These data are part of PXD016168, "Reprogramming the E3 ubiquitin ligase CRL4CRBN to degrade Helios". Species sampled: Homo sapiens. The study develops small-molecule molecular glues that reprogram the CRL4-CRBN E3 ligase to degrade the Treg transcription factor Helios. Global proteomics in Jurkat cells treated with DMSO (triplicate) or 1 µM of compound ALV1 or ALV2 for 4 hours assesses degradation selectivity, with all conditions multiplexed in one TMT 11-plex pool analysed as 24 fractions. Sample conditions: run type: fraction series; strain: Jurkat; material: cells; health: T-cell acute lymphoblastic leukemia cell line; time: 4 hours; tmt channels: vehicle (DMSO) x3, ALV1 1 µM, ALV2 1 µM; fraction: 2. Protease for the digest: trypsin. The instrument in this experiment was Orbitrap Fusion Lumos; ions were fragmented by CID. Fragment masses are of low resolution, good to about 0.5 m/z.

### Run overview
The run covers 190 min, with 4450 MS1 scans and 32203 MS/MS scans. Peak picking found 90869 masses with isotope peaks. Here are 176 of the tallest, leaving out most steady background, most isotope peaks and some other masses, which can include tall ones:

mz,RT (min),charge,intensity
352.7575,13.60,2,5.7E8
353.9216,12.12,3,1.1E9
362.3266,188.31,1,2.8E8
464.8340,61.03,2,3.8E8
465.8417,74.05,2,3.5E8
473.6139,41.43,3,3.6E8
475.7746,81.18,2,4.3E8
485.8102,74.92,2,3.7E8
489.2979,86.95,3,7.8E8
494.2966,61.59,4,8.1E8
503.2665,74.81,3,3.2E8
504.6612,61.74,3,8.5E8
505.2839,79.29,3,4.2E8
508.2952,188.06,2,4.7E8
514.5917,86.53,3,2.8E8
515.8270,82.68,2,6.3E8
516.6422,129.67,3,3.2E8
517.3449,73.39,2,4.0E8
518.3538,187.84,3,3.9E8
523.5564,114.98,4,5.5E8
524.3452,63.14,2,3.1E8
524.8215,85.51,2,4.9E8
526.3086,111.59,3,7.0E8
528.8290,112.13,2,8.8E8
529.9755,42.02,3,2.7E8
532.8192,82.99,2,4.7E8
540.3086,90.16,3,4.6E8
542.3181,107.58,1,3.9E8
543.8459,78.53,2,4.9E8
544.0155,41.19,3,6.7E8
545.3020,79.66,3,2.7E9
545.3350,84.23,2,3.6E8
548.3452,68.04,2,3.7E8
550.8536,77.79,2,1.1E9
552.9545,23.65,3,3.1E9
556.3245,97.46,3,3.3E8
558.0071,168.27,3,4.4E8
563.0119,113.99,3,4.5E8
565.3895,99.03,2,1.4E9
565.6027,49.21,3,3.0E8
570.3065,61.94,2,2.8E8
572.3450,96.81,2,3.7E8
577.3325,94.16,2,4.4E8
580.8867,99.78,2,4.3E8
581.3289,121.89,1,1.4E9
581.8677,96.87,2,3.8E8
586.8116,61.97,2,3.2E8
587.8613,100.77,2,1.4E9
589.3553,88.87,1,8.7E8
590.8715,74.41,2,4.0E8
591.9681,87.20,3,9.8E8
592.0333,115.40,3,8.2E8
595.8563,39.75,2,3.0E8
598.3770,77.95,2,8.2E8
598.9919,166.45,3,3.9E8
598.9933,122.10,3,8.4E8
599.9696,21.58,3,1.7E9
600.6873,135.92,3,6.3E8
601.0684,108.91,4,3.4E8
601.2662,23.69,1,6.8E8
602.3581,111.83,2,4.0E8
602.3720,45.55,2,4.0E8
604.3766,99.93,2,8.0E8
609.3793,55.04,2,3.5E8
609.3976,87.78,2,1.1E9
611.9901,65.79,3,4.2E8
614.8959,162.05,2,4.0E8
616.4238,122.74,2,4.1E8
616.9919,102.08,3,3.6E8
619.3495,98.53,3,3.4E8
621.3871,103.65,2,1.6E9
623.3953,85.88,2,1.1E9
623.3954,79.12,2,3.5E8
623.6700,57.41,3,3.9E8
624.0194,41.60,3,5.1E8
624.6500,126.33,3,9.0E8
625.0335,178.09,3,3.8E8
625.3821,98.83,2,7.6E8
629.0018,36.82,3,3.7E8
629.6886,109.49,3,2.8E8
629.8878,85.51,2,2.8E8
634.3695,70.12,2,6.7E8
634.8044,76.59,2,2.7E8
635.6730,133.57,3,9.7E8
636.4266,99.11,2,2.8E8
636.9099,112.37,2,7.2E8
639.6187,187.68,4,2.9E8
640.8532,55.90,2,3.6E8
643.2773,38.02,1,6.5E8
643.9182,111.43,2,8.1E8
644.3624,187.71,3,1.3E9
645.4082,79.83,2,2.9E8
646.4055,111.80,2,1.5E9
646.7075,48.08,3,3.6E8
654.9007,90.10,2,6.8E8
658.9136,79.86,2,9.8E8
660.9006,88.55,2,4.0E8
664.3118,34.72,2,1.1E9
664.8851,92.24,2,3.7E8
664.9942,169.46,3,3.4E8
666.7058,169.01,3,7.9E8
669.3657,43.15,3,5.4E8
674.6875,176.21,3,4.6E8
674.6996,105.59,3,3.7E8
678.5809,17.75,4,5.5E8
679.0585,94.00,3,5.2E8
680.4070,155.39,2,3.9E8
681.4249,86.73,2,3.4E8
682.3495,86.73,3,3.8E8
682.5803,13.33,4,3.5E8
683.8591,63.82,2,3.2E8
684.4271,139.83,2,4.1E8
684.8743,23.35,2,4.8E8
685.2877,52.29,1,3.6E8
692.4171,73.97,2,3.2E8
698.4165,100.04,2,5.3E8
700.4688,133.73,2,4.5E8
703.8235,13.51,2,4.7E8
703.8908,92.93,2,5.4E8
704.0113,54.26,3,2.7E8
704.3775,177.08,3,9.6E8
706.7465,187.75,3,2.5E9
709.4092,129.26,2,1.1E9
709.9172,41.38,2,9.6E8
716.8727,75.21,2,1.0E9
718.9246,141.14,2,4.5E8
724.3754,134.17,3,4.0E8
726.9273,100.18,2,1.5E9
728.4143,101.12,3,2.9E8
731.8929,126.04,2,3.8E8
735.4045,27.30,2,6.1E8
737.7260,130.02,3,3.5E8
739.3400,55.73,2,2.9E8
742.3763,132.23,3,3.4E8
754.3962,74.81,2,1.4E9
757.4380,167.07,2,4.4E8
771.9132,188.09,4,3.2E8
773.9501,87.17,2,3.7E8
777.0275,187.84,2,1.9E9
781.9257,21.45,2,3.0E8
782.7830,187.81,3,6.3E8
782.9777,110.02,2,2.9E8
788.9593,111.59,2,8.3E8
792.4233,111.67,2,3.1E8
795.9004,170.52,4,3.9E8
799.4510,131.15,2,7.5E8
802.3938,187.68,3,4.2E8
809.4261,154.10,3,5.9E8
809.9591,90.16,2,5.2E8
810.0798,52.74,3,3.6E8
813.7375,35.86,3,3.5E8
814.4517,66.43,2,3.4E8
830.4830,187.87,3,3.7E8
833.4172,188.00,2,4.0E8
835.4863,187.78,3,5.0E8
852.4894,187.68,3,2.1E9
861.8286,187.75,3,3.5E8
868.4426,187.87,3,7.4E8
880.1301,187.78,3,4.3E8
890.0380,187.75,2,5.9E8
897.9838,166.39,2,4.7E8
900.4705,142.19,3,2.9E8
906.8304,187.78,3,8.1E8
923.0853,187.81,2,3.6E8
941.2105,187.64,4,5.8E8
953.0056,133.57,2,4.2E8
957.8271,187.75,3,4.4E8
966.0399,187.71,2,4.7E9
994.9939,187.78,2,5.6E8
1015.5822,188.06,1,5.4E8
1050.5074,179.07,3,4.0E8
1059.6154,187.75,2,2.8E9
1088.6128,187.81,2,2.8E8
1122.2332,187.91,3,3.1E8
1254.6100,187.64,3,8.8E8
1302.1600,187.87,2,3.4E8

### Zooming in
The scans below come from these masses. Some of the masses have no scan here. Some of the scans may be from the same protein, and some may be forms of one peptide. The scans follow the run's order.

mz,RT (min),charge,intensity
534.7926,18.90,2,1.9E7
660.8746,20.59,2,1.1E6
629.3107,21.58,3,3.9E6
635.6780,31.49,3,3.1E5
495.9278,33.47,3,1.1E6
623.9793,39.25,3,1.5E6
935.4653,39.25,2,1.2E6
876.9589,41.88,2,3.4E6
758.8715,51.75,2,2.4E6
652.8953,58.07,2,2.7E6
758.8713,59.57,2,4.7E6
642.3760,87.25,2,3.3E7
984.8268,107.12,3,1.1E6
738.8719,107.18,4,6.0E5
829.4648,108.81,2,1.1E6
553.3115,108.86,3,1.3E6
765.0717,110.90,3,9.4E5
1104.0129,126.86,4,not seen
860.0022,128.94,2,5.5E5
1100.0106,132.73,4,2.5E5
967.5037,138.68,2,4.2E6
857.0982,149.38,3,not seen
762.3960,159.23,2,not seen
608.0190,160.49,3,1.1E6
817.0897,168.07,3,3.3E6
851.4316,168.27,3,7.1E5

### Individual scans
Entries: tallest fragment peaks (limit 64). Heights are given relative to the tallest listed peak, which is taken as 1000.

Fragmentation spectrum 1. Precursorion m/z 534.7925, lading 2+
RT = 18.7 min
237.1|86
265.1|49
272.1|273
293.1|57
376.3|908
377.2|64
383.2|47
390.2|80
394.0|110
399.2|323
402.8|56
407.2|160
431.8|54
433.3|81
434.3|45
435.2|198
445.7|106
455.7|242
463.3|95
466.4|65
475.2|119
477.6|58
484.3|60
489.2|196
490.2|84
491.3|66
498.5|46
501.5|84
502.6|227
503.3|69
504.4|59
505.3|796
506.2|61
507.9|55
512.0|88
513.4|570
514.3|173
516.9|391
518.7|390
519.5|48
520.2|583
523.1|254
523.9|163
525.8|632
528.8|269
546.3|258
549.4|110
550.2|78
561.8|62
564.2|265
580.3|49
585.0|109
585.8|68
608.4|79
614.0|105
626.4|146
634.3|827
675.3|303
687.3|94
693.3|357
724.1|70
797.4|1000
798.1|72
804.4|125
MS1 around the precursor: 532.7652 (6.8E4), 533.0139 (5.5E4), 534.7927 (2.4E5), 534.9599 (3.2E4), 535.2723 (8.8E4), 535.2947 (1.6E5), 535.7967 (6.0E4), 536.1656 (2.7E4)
Labelled peaks: 272.1 -> b3 | 376.3 -> y1 | 377.2 -> y1 isotope | 399.2 -> y4^2+ | 407.2 -> a4 | 435.2 -> b4 | 455.7 -> y5^2+ | 484.3 -> y6^2+ | 505.3 -> y2 | 506.2 -> y2 isotope | 525.8 -> prec-18^2+ | 546.3 -> b5-18 | 564.2 -> b5 | 634.3 -> y3 | 675.3 -> b6-18 | 693.3 -> b6 | 797.4 -> y4
Plausible peptides:
* TGIYEEK[TMT6plex], probability 0.99
Protein: Calnexin (CANX, P27824)

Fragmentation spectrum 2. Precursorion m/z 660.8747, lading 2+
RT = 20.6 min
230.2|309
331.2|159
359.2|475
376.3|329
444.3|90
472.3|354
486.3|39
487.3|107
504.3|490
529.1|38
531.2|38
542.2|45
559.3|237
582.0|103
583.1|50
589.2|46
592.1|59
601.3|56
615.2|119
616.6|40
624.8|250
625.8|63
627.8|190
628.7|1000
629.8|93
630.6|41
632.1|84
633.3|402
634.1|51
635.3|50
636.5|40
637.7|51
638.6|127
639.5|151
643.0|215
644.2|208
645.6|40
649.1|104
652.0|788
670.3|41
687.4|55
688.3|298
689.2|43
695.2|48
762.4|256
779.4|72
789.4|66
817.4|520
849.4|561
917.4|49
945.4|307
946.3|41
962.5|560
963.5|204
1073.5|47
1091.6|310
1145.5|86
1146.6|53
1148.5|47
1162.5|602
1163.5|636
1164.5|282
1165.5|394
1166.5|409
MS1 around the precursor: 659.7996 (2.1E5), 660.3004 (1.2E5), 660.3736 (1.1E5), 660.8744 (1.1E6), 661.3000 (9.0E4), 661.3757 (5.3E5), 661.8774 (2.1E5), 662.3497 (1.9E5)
Labelled peaks: 331.2 -> a1 | 359.2 -> b1 | 376.3 -> y1 | 444.3 -> a2 | 472.3 -> b2 | 486.3 -> y2-18 | 487.3 -> y2-17 | 504.3 -> y2 | 531.2 -> a3 | 559.3 -> b3 | 633.3 -> y3 | 652.0 -> prec-18^2+ | 670.3 -> b4-18 | 688.3 -> b4 | 689.2 -> b4 isotope | 762.4 -> y4 | 789.4 -> a5 | 817.4 -> b5 | 849.4 -> y5 | 917.4 -> a6 | 945.4 -> b6 | 946.3 -> b6 isotope | 962.5 -> y6 | 963.5 -> y6 isotope
Plausible peptides:
* [TMT6plex]-ELSEEQK[TMT6plex], probability 0.99
Protein: Centrin-3 (CETN3, O15182) (or a close relative)

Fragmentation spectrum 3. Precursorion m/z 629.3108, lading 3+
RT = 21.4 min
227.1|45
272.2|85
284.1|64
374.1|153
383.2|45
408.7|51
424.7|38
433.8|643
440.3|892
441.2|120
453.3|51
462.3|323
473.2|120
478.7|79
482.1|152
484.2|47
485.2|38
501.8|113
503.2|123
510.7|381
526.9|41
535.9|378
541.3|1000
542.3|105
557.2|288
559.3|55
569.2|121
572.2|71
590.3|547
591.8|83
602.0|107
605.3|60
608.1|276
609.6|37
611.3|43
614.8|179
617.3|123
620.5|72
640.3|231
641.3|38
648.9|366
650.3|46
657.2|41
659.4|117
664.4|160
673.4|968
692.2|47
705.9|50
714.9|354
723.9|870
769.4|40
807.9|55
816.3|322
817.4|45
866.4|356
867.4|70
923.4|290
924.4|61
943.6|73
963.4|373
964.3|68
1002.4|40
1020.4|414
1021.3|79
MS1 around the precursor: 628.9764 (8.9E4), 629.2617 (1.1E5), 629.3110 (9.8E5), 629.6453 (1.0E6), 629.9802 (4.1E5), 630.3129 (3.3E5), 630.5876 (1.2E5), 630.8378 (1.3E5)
Labelled peaks: 272.2 -> y2 | 374.1 -> b2 | 424.7 -> y8-18^2+ | 433.8 -> y8^2+ | 440.3 -> y4 | 441.2 -> y4 isotope | 462.3 -> y9^2+ | 482.1 -> b7^2+ | 501.8 -> b8-18^2+ | 503.2 -> b3 | 510.7 -> b8^2+ | 535.9 -> y10^2+ | 541.3 -> y5 | 542.3 -> y5 isotope | 559.3 -> b9^2+ | 572.2 -> b4-18 | 590.3 -> b4 | 591.8 -> y11-17^2+ or y11-18^2+ | 614.8 -> b10-18^2+ | 640.3 -> y6 | 641.3 -> y6 isotope | 648.9 -> y12^2+ | 659.4 -> a5 | 664.4 -> b11-18^2+ | 673.4 -> b11^2+ | 692.2 -> y13^2+ | 714.9 -> b12-18^2+ | 723.9 -> b12^2+ | 769.4 -> y7 | 807.9 -> b14^2+ | 816.3 -> b6 | 817.4 -> b6 isotope | 866.4 -> y8 | 867.4 -> y8 isotope | 923.4 -> y9 | 924.4 -> y9 isotope | 963.4 -> b7 | 964.3 -> b7 isotope | 1002.4 -> b8-18 | 1020.4 -> b8 | 1021.3 -> b8 isotope
Plausible peptides:
* [TMT6plex]-GSESPEM[Oxidation]GPEVTPAPR, probability 0.99
Protein: DNA-binding protein RFX5 (RFX5, P48382)

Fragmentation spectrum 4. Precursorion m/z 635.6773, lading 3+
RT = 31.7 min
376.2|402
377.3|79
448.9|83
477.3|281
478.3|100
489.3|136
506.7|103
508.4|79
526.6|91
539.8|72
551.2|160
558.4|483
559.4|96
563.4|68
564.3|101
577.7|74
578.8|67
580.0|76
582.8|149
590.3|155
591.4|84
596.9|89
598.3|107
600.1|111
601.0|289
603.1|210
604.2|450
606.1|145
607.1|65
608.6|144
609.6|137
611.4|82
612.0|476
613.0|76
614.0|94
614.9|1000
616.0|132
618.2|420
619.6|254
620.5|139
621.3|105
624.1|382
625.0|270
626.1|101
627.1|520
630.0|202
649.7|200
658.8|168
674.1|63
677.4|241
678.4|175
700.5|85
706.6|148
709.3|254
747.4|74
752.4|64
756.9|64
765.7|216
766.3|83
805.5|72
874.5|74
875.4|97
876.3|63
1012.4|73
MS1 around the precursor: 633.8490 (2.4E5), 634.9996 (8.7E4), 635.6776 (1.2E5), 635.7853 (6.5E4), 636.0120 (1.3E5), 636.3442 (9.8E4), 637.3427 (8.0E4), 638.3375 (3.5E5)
Labelled peaks: 376.2 -> y1 | 377.3 -> y1 isotope | 477.3 -> y2 | 478.3 -> y2 isotope | 558.4 -> b7^2+ | 577.7 -> y8^2+ | 590.3 -> y3 | 614.9 -> b8^2+ | 677.4 -> y4 | 752.4 -> b4
Plausible peptides:
* [TMT6plex]-EQHQTM[Oxidation]DISLTK[TMT6plex], probability 0.99
Protein: Protein Daple (CCDC88C, Q9P219)

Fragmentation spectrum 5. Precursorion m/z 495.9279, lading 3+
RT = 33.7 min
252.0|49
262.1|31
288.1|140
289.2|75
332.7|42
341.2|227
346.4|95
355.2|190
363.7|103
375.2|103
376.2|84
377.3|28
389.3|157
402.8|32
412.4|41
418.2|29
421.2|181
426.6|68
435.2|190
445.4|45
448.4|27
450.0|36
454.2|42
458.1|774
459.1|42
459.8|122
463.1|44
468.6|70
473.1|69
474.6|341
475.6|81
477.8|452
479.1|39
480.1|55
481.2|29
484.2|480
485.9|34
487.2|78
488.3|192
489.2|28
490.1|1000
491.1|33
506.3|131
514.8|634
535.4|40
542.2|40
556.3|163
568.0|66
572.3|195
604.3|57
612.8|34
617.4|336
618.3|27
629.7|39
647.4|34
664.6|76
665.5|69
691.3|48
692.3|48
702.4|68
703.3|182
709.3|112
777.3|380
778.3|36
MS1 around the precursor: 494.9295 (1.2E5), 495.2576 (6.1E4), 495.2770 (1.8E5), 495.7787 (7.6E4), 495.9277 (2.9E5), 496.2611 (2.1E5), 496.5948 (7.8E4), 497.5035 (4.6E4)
Labelled peaks: 262.1 -> y2 | 355.2 -> b4^2+ | 375.2 -> y3 | 389.3 -> y6^2+ | 435.2 -> b5^2+ | 458.1 -> y7^2+ or b2 | 488.3 -> y4 | 489.2 -> y4 isotope | 490.1 -> prec-18^3+ | 514.8 -> y8^2+ | 556.3 -> b7^2+ | 572.3 -> b3 or y9^2+ | 612.8 -> b8^2+ | 617.4 -> y5 | 618.3 -> y5 isotope | 692.3 -> b4-17 | 709.3 -> b4 | 777.3 -> y6 | 778.3 -> y6 isotope
Plausible peptides:
* [TMT6plex]-LDNHC[Carbamidomethyl]ELLSR, probability 0.99
Protein: Protein Daple (CCDC88C, Q9P219)

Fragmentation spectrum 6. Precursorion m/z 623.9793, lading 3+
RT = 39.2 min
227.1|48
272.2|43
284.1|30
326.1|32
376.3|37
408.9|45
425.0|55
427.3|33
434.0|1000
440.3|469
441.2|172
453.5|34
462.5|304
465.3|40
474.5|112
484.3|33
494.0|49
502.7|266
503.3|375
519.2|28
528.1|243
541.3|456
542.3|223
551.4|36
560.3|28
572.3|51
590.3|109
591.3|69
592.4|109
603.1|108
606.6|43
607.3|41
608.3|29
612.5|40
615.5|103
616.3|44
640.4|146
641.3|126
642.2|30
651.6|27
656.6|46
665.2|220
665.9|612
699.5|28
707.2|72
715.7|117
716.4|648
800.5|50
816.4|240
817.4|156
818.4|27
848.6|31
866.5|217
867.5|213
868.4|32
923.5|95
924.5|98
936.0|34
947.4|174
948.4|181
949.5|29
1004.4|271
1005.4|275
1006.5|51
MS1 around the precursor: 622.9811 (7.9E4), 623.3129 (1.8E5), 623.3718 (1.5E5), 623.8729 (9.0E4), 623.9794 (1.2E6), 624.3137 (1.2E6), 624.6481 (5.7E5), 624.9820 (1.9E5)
Against scan 3, this peptide measures about 15.99 Da lighter. Recurring here: scan 3's y2, y4, y5, y6, y8, y8^2+, y9 and y9^2+. Moved by the same mass, divided by the ion's charge: scan 3's b7 to 947.4, b7^2+ to 474.5, b8 to 1004.4, b8^2+ to 502.7, b9^2+ to 551.4.
Labelled peaks: 272.2 -> y2 | 434.0 -> y8^2+ | 440.3 -> y4 | 441.2 -> y4 isotope | 462.5 -> y9^2+ | 474.5 -> b7^2+ | 502.7 -> b8^2+ | 503.3 -> b3 | 528.1 -> y10^2+ | 541.3 -> y5 | 551.4 -> b9^2+ | 572.3 -> b4-18 | 590.3 -> b4 | 592.4 -> y11^2+ | 640.4 -> y6 | 665.2 -> b11^2+ | 715.7 -> b12^2+ | 816.4 -> b6 | 817.4 -> b6 isotope | 866.5 -> y8 | 923.5 -> y9 | 947.4 -> b7 | 1004.4 -> b8
Plausible peptides:
* [TMT6plex]-GSESPEMGPEVTPAPR, probability 0.99
Protein: DNA-binding protein RFX5 (RFX5, P48382)

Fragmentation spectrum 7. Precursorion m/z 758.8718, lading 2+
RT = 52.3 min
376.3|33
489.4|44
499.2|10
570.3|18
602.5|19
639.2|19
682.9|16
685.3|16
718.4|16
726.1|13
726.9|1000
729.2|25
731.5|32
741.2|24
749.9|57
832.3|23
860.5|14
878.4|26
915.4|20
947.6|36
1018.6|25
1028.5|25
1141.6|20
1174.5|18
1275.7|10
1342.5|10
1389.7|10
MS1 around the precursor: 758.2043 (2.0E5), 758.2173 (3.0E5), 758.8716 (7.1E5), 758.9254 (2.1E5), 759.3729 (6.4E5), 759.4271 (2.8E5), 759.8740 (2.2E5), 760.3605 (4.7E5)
Labelled peaks: 731.5 -> b4-18 | 749.9 -> prec-18^2+ | 860.5 -> b5-18 | 878.4 -> b5 | 947.6 -> b6-18
Plausible peptides:
* [TMT6plex]-INYEESM[Oxidation]MVR, probability 0.45
* [TMT6plex]-INYEESMM[Oxidation]VR, probability 0.45
The fragments leave the site open.
Protein: Neuroguidin (NGDN, Q8NEJ9)

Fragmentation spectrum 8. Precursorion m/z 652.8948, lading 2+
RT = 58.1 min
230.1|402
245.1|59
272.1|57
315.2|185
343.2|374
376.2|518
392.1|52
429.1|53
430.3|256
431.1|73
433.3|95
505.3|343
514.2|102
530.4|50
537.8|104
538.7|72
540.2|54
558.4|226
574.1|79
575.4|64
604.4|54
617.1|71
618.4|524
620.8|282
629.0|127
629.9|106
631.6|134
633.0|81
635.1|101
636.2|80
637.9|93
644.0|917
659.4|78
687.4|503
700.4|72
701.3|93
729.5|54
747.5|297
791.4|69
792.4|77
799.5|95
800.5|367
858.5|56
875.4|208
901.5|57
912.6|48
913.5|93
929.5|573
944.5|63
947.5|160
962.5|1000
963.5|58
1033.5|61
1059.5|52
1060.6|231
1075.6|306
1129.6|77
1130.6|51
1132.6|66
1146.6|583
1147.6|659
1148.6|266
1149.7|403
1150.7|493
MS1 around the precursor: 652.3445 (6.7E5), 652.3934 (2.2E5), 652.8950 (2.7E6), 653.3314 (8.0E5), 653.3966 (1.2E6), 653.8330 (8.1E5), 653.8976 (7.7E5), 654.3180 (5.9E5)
Labelled peaks: 315.2 -> a1 | 343.2 -> b1 | 376.2 -> y1 | 430.3 -> b2 | 431.1 -> b2 isotope | 505.3 -> y2 | 530.4 -> a3 | 540.2 -> b3-18 | 558.4 -> b3 | 618.4 -> y3 | 644.0 -> prec-18^2+ | 659.4 -> a4 | 687.4 -> b4 | 729.5 -> y4-18 | 747.5 -> y4 | 800.5 -> b5 | 858.5 -> y5-17 | 875.4 -> y5 | 901.5 -> a6 | 912.6 -> b6-17 | 929.5 -> b6 | 944.5 -> y6-18 | 962.5 -> y6 | 963.5 -> y6 isotope
Plausible peptides:
* [TMT6plex]-LSQELEK[TMT6plex], probability 0.99
Protein: Protein Daple (CCDC88C, Q9P219)

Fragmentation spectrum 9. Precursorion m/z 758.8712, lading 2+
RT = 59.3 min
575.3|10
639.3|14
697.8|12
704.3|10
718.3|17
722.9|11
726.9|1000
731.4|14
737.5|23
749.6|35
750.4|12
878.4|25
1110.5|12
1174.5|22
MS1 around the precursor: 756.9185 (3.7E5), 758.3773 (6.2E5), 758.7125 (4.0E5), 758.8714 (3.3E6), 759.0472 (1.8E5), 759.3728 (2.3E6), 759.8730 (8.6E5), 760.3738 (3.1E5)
Labelled peaks: 749.6 -> b4 | 878.4 -> b5 | 1174.5 -> y9
Plausible peptides:
* [TMT6plex]-INYEESMM[Oxidation]VR, probability 0.50
* [TMT6plex]-INYEESM[Oxidation]MVR, probability 0.40
The fragments leave the site open.
Protein: Neuroguidin (NGDN, Q8NEJ9)

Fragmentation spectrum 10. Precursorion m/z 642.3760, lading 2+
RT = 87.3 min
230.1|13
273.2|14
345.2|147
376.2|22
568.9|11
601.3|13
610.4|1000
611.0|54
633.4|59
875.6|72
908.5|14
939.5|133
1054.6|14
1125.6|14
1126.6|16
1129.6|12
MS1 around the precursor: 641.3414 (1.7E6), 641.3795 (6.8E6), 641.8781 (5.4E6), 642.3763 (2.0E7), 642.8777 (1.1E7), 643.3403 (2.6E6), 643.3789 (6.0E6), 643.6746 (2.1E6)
Labelled peaks: 345.2 -> b1 | 376.2 -> y1 | 633.4 -> prec-18^2+ | 908.5 -> b6 | 939.5 -> y6
Plausible peptides:
* [TMT6plex]-N[Deamidated]GLM[Oxidation]FVK[TMT6plex], probability 0.40
Protein: Ribonuclease H2 subunit B (RNASEH2B, Q5TBB1), if the peptide is right

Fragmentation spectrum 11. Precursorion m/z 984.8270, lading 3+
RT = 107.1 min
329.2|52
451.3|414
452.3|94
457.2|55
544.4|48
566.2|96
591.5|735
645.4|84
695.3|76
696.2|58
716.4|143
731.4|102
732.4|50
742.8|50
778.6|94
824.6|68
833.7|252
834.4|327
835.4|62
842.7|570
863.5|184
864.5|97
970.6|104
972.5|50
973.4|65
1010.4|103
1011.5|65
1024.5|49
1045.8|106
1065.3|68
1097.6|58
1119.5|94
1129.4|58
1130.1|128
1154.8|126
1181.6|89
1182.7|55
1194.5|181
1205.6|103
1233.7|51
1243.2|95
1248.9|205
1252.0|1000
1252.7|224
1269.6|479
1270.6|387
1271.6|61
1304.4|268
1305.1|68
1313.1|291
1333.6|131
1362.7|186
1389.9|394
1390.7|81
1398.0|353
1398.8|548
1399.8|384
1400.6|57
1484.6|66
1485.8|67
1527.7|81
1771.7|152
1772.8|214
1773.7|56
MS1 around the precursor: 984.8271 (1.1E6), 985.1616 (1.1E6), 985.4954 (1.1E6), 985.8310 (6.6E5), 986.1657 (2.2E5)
Labelled peaks: 329.2 -> b1 | 451.3 -> y3 | 452.3 -> y3 isotope | 457.2 -> b2 | 544.4 -> b3 | 566.2 -> y4 | 591.5 -> y7^2+ | 645.4 -> b4 | 695.3 -> y5 | 716.4 -> b5 | 742.8 -> y10^2+ | 778.6 -> y11^2+ or b13^2+ | 824.6 -> y6 | 833.7 -> y12-18^2+ | 842.7 -> y12^2+ | 863.5 -> b6 | 864.5 -> b6 isotope | 1010.4 -> b7 | 1011.5 -> b7 isotope | 1045.8 -> y16^2+ | 1065.3 -> b16^2+ | 1097.6 -> b8 | 1119.5 -> y17^2+ | 1130.1 -> b17^2+ | 1154.8 -> y18^2+ | 1181.6 -> y7 | 1182.7 -> y7 isotope | 1194.5 -> b18^2+ | 1205.6 -> y19^2+ | 1248.9 -> y20^2+ | 1252.0 -> b19^2+ | 1252.7 -> b10-17 | 1269.6 -> b10 | 1270.6 -> b10 isotope | 1313.1 -> y21^2+ | 1333.6 -> b20^2+ | 1389.9 -> b21^2+ | 1398.0 -> y9 or b11 | 1484.6 -> y10 | 1485.8 -> y10 isotope | 1771.7 -> b15
Plausible peptides:
* [TMT6plex]-VQSTAFFSGDQASTDK[TMT6plex]EEDYIR, probability 0.99
Protein: Ribonuclease H2 subunit B (RNASEH2B, Q5TBB1)

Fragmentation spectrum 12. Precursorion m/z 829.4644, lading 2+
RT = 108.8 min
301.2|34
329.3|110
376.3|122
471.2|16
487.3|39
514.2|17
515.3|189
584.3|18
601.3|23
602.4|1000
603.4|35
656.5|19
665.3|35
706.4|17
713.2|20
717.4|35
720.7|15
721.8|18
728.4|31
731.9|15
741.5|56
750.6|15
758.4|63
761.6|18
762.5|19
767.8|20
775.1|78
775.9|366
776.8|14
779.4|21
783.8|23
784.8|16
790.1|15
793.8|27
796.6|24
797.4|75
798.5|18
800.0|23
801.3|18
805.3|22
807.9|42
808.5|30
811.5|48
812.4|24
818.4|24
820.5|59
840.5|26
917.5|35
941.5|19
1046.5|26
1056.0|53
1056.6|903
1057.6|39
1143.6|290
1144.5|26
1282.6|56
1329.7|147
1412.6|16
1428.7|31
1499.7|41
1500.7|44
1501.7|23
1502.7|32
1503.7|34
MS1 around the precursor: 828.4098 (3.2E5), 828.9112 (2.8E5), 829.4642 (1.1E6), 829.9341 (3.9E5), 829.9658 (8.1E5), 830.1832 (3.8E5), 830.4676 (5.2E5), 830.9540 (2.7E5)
Labelled peaks: 301.2 -> a1 | 329.3 -> b1 | 376.3 -> y1 | 515.3 -> b2 | 602.4 -> y3 | 603.4 -> y3 isotope | 665.3 -> y9^2+ | 717.4 -> y4 | 741.5 -> b4 | 818.4 -> y5 | 820.5 -> prec-18^2+ | 840.5 -> b5 | 917.5 -> y6 | 941.5 -> b6 | 1046.5 -> y7 | 1056.6 -> b7 | 1057.6 -> b7 isotope | 1143.6 -> y8 | 1144.5 -> y8 isotope | 1282.6 -> b9 | 1329.7 -> y9
Plausible peptides:
* [TMT6plex]-VWPEVTDPEK[TMT6plex], probability 0.99
Protein: Probable tRNA (uracil-O(2)-)-methyltransferase (TRMT44, Q8IYL2)

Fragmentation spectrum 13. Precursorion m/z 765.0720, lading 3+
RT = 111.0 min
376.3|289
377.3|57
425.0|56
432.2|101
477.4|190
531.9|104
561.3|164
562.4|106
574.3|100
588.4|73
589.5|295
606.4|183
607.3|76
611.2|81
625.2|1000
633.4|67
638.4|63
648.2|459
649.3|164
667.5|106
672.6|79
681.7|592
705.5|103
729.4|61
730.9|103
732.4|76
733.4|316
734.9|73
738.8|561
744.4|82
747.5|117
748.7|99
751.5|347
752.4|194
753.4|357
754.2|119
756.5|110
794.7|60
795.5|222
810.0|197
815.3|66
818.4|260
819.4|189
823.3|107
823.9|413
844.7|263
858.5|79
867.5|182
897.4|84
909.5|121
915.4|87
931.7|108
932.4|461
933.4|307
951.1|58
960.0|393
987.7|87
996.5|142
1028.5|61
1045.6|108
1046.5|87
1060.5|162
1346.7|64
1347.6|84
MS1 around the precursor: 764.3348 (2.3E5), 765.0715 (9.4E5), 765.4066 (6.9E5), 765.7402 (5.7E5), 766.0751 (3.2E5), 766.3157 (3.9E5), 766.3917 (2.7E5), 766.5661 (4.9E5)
Labelled peaks: 376.3 -> b5^2+ | 425.0 -> b6^2+ | 432.2 -> y3 | 531.9 -> b8^2+ | 561.3 -> y4 | 589.5 -> b9^2+ | 625.2 -> b10^2+ | 638.4 -> b4 | 648.2 -> y5 | 649.3 -> y5 isotope | 672.6 -> b11-18^2+ | 681.7 -> b11^2+ | 729.4 -> b12-18^2+ | 733.4 -> b5-18 | 738.8 -> b12^2+ | 744.4 -> y6-17 | 751.5 -> b5 | 752.4 -> b5 isotope | 818.4 -> y7 | 823.9 -> b14^2+ | 867.5 -> b15^2+ | 915.4 -> y8-17 | 931.7 -> b16^2+ | 932.4 -> y8 | 933.4 -> y8 isotope | 1028.5 -> y9-17 | 1045.6 -> y9 | 1046.5 -> y9 isotope | 1060.5 -> b18^2+ | 1346.7 -> y12
Plausible peptides:
* [TMT6plex]-AHSLLPVDDAINGLSEEQR, probability 0.99
Protein: Isovaleryl-CoA dehydrogenase, mitochondrial (IVD, P26440)

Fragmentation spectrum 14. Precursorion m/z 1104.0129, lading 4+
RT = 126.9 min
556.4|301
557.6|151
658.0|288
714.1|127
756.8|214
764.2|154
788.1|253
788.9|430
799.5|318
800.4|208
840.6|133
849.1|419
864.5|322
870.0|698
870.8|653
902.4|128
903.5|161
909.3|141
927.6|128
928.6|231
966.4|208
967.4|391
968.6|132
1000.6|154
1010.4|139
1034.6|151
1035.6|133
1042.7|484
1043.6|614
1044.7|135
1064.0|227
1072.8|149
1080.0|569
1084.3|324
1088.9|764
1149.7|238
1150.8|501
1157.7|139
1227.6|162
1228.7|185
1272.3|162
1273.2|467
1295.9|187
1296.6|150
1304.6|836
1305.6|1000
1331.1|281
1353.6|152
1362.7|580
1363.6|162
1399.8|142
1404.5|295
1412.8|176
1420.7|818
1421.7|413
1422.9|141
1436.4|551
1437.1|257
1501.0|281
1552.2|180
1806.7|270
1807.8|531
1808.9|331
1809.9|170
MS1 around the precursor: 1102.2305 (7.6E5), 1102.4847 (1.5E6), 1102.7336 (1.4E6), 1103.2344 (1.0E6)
Labelled peaks: 556.4 -> b3 | 658.0 -> b10^2+ | 788.1 -> y14^2+ | 799.5 -> b5 | 800.4 -> b5 isotope | 870.0 -> y24^3+ | 927.6 -> b6 | 966.4 -> y9 | 1042.7 -> y19^2+ or b7 | 1227.6 -> b9 | 1296.6 -> b10-18 | 1331.1 -> b35^3+ | 1362.7 -> b23^2+ | 1806.7 -> b14 | 1807.8 -> y33^2+
Plausible peptides:
* [TMT6plex]-NVLGWQDANSTEFDPTTSHPVVVDMPEHNPGQM[Oxidation]GGTM[Oxidation]R, probability 0.65
* [TMT6plex]-NVLGWQDANSTEFDPTTSHPVVVDM[Oxidation]PEHNPGQM[Oxidation]GGTMR, probability 0.15
* [TMT6plex]-NVLGWQDANSTEFDPTTSHPVVVDM[Oxidation]PEHNPGQMGGTM[Oxidation]R, probability 0.10
The fragments leave the site open.
Protein: CTP synthase 1 (CTPS1, P17812)

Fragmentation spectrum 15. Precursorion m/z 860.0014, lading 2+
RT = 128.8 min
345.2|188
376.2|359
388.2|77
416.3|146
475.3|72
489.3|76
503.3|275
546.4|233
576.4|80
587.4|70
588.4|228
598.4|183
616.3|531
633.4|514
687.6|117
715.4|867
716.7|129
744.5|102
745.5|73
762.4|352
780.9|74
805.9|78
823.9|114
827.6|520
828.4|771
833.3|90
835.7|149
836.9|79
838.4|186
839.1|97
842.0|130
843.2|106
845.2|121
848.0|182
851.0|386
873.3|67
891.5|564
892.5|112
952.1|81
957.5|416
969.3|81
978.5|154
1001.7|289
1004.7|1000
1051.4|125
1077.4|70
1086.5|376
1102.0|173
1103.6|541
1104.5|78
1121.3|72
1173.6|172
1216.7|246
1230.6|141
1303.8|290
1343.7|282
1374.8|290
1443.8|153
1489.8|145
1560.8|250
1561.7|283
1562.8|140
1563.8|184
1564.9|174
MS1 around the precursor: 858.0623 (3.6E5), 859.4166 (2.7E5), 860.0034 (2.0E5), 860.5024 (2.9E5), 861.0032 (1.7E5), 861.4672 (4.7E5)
Labelled peaks: 345.2 -> b1 | 376.2 -> y1 | 388.2 -> a2 | 416.3 -> b2 | 475.3 -> a3 | 489.3 -> y2 | 503.3 -> b3 | 546.4 -> y3 | 588.4 -> a4 | 598.4 -> b4-18 | 616.3 -> b4 | 633.4 -> y4 | 715.4 -> b5 | 744.5 -> y5-18 | 762.4 -> y5 | 828.4 -> b6 | 851.0 -> prec-18^2+ | 873.3 -> y6-18 | 891.5 -> y6 | 892.5 -> y6 isotope | 957.5 -> b7 | 1004.7 -> y7 | 1086.5 -> b8 | 1103.6 -> y8 | 1104.5 -> y8 isotope | 1173.6 -> b9 | 1216.7 -> y9 | 1230.6 -> b10 | 1303.8 -> y10 | 1343.7 -> b11 | 1374.8 -> y11
Plausible peptides:
* [TMT6plex]-DASLVLEESGLK[TMT6plex], probability 0.99
Protein: Protein Daple (CCDC88C, Q9P219)

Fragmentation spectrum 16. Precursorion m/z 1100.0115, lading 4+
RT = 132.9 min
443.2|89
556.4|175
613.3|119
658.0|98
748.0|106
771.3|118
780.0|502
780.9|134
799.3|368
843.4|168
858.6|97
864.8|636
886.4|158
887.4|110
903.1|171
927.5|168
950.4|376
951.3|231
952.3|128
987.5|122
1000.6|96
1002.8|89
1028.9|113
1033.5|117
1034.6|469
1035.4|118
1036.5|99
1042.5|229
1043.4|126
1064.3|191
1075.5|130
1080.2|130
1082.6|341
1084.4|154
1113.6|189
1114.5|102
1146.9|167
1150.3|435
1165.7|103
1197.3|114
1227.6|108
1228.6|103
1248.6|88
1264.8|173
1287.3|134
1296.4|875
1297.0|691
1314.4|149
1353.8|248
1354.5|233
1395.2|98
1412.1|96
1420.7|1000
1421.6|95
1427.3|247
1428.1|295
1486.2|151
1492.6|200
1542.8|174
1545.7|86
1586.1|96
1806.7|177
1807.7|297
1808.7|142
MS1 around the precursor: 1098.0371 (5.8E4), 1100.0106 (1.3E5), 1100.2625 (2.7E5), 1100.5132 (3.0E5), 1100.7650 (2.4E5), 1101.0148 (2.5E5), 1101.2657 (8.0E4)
Labelled peaks: 443.2 -> b2 | 556.4 -> b3 | 613.3 -> b4 | 780.0 -> y14^2+ | 799.3 -> b5 | 864.8 -> y24^3+ | 927.5 -> b6 | 950.4 -> y9 | 951.3 -> y9 isotope | 1034.6 -> y19^2+ | 1042.5 -> b7 | 1043.4 -> b7 isotope | 1064.3 -> y10 | 1113.6 -> b8 | 1114.5 -> b8 isotope | 1146.9 -> y21^2+ | 1150.3 -> b29^3+ | 1165.7 -> b19^2+ | 1197.3 -> y22^2+ | 1227.6 -> b9 | 1228.6 -> b9 isotope | 1296.4 -> y24^2+ | 1353.8 -> y25^2+ or b23-18^2+ | 1420.7 -> b24^2+ | 1427.3 -> y26^2+ | 1486.2 -> b25^2+ | 1586.1 -> y29^2+ | 1806.7 -> b14
Plausible peptides:
* [TMT6plex]-NVLGWQDANSTEFDPTTSHPVVVDMPEHNPGQM[Oxidation]GGTMR, probability 0.70
* [TMT6plex]-NVLGWQDANSTEFDPTTSHPVVVDMPEHNPGQMGGTM[Oxidation]R, probability 0.30
The fragments leave the site open.
Protein: CTP synthase 1 (CTPS1, P17812)

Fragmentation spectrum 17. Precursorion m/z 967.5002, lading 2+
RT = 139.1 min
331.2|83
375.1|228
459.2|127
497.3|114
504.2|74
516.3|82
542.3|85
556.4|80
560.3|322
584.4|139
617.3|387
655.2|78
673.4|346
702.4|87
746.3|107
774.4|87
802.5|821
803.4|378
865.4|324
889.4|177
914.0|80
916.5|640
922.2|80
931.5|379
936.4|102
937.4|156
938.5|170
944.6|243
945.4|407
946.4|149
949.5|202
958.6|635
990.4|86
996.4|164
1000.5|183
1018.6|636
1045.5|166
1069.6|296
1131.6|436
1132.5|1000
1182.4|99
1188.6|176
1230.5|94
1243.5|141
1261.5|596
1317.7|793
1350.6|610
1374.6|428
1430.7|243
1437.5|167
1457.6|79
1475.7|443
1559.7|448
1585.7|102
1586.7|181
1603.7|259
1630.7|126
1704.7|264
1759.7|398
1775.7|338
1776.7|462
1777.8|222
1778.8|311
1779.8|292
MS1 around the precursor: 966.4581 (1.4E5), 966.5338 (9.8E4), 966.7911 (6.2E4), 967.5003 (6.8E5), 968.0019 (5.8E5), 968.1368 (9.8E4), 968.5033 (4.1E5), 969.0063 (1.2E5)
Labelled peaks: 331.2 -> b1 | 375.1 -> y3 | 459.2 -> b2 | 504.2 -> y4 | 542.3 -> b3-18 | 560.3 -> b3 | 617.3 -> y5 | 655.2 -> b4-18 | 673.4 -> b4 | 746.3 -> y6 | 774.4 -> a5 | 802.5 -> b5 or y14^2+ | 803.4 -> y7 | 889.4 -> b6 | 916.5 -> y8 | 958.6 -> prec-18^2+ | 1000.5 -> b7-18 | 1018.6 -> b7 | 1045.5 -> y9 | 1131.6 -> b8 | 1132.5 -> y10 | 1188.6 -> b9 | 1243.5 -> y11-18 | 1261.5 -> y11 | 1317.7 -> b10 | 1374.6 -> y12 | 1430.7 -> b11 | 1457.6 -> y13-18 | 1475.7 -> y13 | 1559.7 -> b12 | 1585.7 -> y14-18 | 1586.7 -> y14-17 | 1603.7 -> y14 | 1630.7 -> b13 | 1759.7 -> b14
Plausible peptides:
* [TMT6plex]-TQTLESELGELEAER, probability 0.99
Protein: Protein Daple (CCDC88C, Q9P219)

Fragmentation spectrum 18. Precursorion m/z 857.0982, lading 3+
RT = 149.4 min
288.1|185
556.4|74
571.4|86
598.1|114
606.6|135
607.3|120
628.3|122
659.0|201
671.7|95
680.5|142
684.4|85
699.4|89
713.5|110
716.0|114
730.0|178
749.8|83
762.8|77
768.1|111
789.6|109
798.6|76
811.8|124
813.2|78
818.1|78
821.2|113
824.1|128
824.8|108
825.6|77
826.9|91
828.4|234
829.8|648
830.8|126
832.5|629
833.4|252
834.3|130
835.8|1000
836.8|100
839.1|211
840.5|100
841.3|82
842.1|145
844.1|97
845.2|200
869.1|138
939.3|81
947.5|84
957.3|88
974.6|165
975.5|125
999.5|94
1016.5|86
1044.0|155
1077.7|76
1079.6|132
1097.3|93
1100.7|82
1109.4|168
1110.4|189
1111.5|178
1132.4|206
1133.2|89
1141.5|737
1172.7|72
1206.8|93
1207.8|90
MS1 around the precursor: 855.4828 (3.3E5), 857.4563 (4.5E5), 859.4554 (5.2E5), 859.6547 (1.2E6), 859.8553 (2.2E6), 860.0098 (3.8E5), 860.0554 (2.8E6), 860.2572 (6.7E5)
Labelled peaks: 288.1 -> y2 | 556.4 -> b8^2+ | 628.3 -> y6 | 680.5 -> b10^2+ | 713.5 -> b5 | 730.0 -> b11^2+ | 832.5 -> y8 | 833.4 -> y8 isotope | 869.1 -> b13^2+ | 947.5 -> y9 | 974.6 -> b7 | 975.5 -> b7 isotope | 999.5 -> b16^2+ | 1110.4 -> y10 | 1141.5 -> b19^2+
Plausible peptides:
* [TMT6plex]-SLSPVFNHTM[Oxidation]VYDGFGPADLR isolated at M+1, probability 0.99
Protein: Synaptotagmin-like protein 1 (SYTL1, Q8IYJ3)

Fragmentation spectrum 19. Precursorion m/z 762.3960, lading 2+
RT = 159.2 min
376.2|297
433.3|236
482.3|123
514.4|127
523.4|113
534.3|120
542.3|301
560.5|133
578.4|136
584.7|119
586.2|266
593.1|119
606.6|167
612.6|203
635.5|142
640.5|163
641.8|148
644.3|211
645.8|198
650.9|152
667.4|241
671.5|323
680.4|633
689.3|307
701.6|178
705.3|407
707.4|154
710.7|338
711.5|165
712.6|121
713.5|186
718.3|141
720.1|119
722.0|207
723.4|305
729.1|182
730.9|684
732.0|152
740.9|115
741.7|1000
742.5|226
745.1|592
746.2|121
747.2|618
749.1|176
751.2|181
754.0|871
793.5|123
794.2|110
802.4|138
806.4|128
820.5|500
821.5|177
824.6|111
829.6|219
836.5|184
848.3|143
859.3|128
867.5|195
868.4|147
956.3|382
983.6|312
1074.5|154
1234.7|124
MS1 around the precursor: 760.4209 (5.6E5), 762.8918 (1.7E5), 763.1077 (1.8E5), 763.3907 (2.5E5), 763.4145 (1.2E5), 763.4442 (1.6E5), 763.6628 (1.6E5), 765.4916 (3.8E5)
Labelled peaks: no assignments
Plausible peptides: no peptide assigned

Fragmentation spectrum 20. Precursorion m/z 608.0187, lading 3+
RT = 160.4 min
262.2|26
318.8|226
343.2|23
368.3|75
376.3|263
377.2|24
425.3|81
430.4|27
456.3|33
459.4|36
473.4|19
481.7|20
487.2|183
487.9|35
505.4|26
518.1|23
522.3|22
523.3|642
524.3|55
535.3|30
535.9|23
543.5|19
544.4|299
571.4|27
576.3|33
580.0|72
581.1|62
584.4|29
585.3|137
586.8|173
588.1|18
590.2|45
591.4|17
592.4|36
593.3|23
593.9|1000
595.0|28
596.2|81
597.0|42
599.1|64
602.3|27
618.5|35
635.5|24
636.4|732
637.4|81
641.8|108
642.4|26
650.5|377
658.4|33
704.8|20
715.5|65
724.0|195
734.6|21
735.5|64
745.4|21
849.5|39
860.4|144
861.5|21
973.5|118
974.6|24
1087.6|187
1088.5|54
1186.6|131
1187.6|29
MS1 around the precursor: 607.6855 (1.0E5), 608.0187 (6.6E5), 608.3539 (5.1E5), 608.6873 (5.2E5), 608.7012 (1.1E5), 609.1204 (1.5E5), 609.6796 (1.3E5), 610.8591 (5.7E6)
Labelled peaks: 262.2 -> y2^2+ | 318.8 -> y3^2+ | 343.2 -> b1 | 368.3 -> y4^2+ | 376.3 -> y1 | 377.2 -> y1 isotope | 425.3 -> y5^2+ | 456.3 -> b2 | 487.2 -> b7^2+ | 523.3 -> y2 | 524.3 -> y2 isotope | 535.3 -> b8-18^2+ | 544.4 -> b8^2+ | 593.9 -> b9^2+ | 636.4 -> y3 | 637.4 -> y3 isotope | 650.5 -> b10^2+ | 658.4 -> b4 | 724.0 -> b11^2+ | 735.5 -> y4 | 745.4 -> b5 | 849.5 -> y5 | 860.4 -> b6 | 861.5 -> b6 isotope | 973.5 -> b7 | 974.6 -> b7 isotope | 1087.6 -> b8 | 1088.5 -> b8 isotope | 1186.6 -> b9 | 1187.6 -> b9 isotope
Plausible peptides:
* [TMT6plex]-LLSDSDLNVLM[Oxidation]K[TMT6plex], probability 0.99
Protein: Armadillo repeat-containing protein 8 (ARMC8, Q8IUR7)

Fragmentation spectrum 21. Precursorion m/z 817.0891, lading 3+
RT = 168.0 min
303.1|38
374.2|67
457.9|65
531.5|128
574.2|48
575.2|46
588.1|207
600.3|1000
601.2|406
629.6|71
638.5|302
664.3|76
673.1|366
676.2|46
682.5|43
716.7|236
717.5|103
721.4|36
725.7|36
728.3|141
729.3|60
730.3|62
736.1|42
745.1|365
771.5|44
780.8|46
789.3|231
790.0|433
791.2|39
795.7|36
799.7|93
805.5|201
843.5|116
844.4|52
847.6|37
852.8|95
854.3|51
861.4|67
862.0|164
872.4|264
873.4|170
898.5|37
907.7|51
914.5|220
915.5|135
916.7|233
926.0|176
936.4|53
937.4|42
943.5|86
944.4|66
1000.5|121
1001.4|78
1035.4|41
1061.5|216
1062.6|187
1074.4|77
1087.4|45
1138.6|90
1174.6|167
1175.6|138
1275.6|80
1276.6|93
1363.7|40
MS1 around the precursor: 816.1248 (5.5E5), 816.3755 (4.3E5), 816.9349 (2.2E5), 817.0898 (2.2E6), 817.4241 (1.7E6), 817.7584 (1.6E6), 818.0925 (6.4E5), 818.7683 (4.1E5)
Labelled peaks: 303.1 -> y2 | 374.2 -> y3 | 531.5 -> b8^2+ | 588.1 -> y12^2+ or b9^2+ | 600.3 -> y5 | 601.2 -> y5 isotope | 638.5 -> y13^2+ | 673.1 -> b11-18^2+ | 728.3 -> y6 | 729.3 -> y6 isotope | 730.3 -> b5 | 745.1 -> b13-18^2+ | 789.3 -> b14^2+ | 843.5 -> b6 | 844.4 -> b6 isotope | 854.3 -> y8-18 | 861.4 -> b16^2+ | 872.4 -> y8 | 873.4 -> y8 isotope | 914.5 -> b7 | 915.5 -> b7 isotope | 916.7 -> b17-18^2+ or y18^2+ | 943.5 -> y9 | 944.4 -> y9 isotope | 1000.5 -> y10 | 1001.4 -> y10 isotope | 1061.5 -> b8 | 1087.4 -> y11 | 1138.6 -> b21^2+ | 1174.6 -> b9 | 1175.6 -> b9 isotope
Plausible peptides:
* [TMT6plex]-GNSELLAFLTSSGAGSQPEAQR, probability 0.99
Protein: Probable tRNA (uracil-O(2)-)-methyltransferase (TRMT44, Q8IYL2)

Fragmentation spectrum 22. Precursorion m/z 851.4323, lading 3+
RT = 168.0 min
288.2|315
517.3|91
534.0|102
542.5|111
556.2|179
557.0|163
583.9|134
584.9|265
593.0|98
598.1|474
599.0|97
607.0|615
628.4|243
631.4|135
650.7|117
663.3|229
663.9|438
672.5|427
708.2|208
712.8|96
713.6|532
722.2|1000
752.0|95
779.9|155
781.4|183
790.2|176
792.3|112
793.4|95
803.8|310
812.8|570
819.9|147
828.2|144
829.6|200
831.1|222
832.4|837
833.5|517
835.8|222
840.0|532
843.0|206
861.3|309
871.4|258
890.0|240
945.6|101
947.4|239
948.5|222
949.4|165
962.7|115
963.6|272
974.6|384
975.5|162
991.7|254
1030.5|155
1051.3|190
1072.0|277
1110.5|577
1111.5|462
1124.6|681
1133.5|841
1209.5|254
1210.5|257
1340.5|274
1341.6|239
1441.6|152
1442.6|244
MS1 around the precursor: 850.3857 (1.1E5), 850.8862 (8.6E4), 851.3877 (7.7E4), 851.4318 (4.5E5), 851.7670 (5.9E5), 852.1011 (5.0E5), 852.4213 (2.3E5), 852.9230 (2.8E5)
Labelled peaks: 288.2 -> y2 | 517.3 -> b3 | 556.2 -> y10^2+ or b8^2+ | 607.0 -> b9^2+ | 628.4 -> y6 | 663.3 -> b10-18^2+ | 672.5 -> b10^2+ | 722.2 -> b11^2+ | 790.2 -> y14^2+ | 803.8 -> b12^2+ | 832.4 -> y8 | 833.5 -> y8 isotope | 861.3 -> b13^2+ | 947.4 -> y9 | 974.6 -> b7 | 975.5 -> b7 isotope | 991.7 -> b16^2+ | 1110.5 -> y10 | 1133.5 -> b19^2+ | 1209.5 -> y11 | 1340.5 -> y12 | 1341.6 -> y12 isotope | 1441.6 -> y13 | 1442.6 -> b11
Plausible peptides:
* [TMT6plex]-SLSPVFNHTMVYDGFGPADLR, probability 0.99
Protein: Synaptotagmin-like protein 1 (SYTL1, Q8IYJ3)

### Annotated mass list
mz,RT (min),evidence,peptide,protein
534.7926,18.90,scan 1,TGIYEEK[TMT6plex],CANX
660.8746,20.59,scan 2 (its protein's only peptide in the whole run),[TMT6plex]-ELSEEQK[TMT6plex],CETN3 (or a close relative) (rests on one peptide)
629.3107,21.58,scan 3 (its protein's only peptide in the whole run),[TMT6plex]-GSESPEM[Oxidation]GPEVTPAPR,RFX5 (rests on one peptide)
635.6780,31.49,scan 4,[TMT6plex]-EQHQTM[Oxidation]DISLTK[TMT6plex],CCDC88C
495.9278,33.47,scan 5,[TMT6plex]-LDNHC[Carbamidomethyl]ELLSR,CCDC88C
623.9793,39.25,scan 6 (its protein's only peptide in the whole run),[TMT6plex]-GSESPEMGPEVTPAPR,RFX5 (rests on one peptide)
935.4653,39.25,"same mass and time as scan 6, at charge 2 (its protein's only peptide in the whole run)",[TMT6plex]-GSESPEMGPEVTPAPR,RFX5 (rests on one peptide)
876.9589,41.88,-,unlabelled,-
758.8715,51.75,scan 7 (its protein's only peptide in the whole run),[TMT6plex]-INYEESM[Oxidation]MVR (site uncertain),NGDN (rests on one peptide)
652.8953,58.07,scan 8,[TMT6plex]-LSQELEK[TMT6plex],CCDC88C
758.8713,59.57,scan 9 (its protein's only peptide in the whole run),[TMT6plex]-INYEESMM[Oxidation]VR (site uncertain),NGDN (rests on one peptide)
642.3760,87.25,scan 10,[TMT6plex]-N[Deamidated]GLM[Oxidation]FVK[TMT6plex] (only a guess),"RNASEH2B, if the peptide is right"
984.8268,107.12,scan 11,[TMT6plex]-VQSTAFFSGDQASTDK[TMT6plex]EEDYIR,RNASEH2B
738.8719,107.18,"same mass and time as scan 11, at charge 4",[TMT6plex]-VQSTAFFSGDQASTDK[TMT6plex]EEDYIR,RNASEH2B
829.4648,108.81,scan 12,[TMT6plex]-VWPEVTDPEK[TMT6plex],TRMT44
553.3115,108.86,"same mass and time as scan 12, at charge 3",[TMT6plex]-VWPEVTDPEK[TMT6plex],TRMT44
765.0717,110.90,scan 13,[TMT6plex]-AHSLLPVDDAINGLSEEQR,IVD
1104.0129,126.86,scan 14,[TMT6plex]-NVLGWQDANSTEFDPTTSHPVVVDMPEHNPGQM[Oxidation]GGTM[Oxidation]R (site uncertain),CTPS1
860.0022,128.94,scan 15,[TMT6plex]-DASLVLEESGLK[TMT6plex],CCDC88C
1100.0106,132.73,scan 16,[TMT6plex]-NVLGWQDANSTEFDPTTSHPVVVDMPEHNPGQM[Oxidation]GGTMR (site uncertain),CTPS1
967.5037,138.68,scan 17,[TMT6plex]-TQTLESELGELEAER,CCDC88C
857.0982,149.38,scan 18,[TMT6plex]-SLSPVFNHTM[Oxidation]VYDGFGPADLR isolated at M+1,SYTL1
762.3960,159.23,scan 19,unlabelled,-
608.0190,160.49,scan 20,[TMT6plex]-LLSDSDLNVLM[Oxidation]K[TMT6plex],ARMC8
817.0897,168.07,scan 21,[TMT6plex]-GNSELLAFLTSSGAGSQPEAQR,TRMT44
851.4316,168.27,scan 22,[TMT6plex]-SLSPVFNHTMVYDGFGPADLR,SYTL1

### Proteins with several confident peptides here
- Scans 4, 5, 8, 15 and 17: 5 peptides of Protein Daple (CCDC88C, Q9P219). These scans cover residues 484-495, 782-796, 931-937 and 1305-1326 of its 2028 residues.
- Scans 12 and 21: 2 peptides of Probable tRNA (uracil-O(2)-)-methyltransferase (TRMT44, Q8IYL2). These scans cover residues 156-177 and 319-328 of its 757 residues.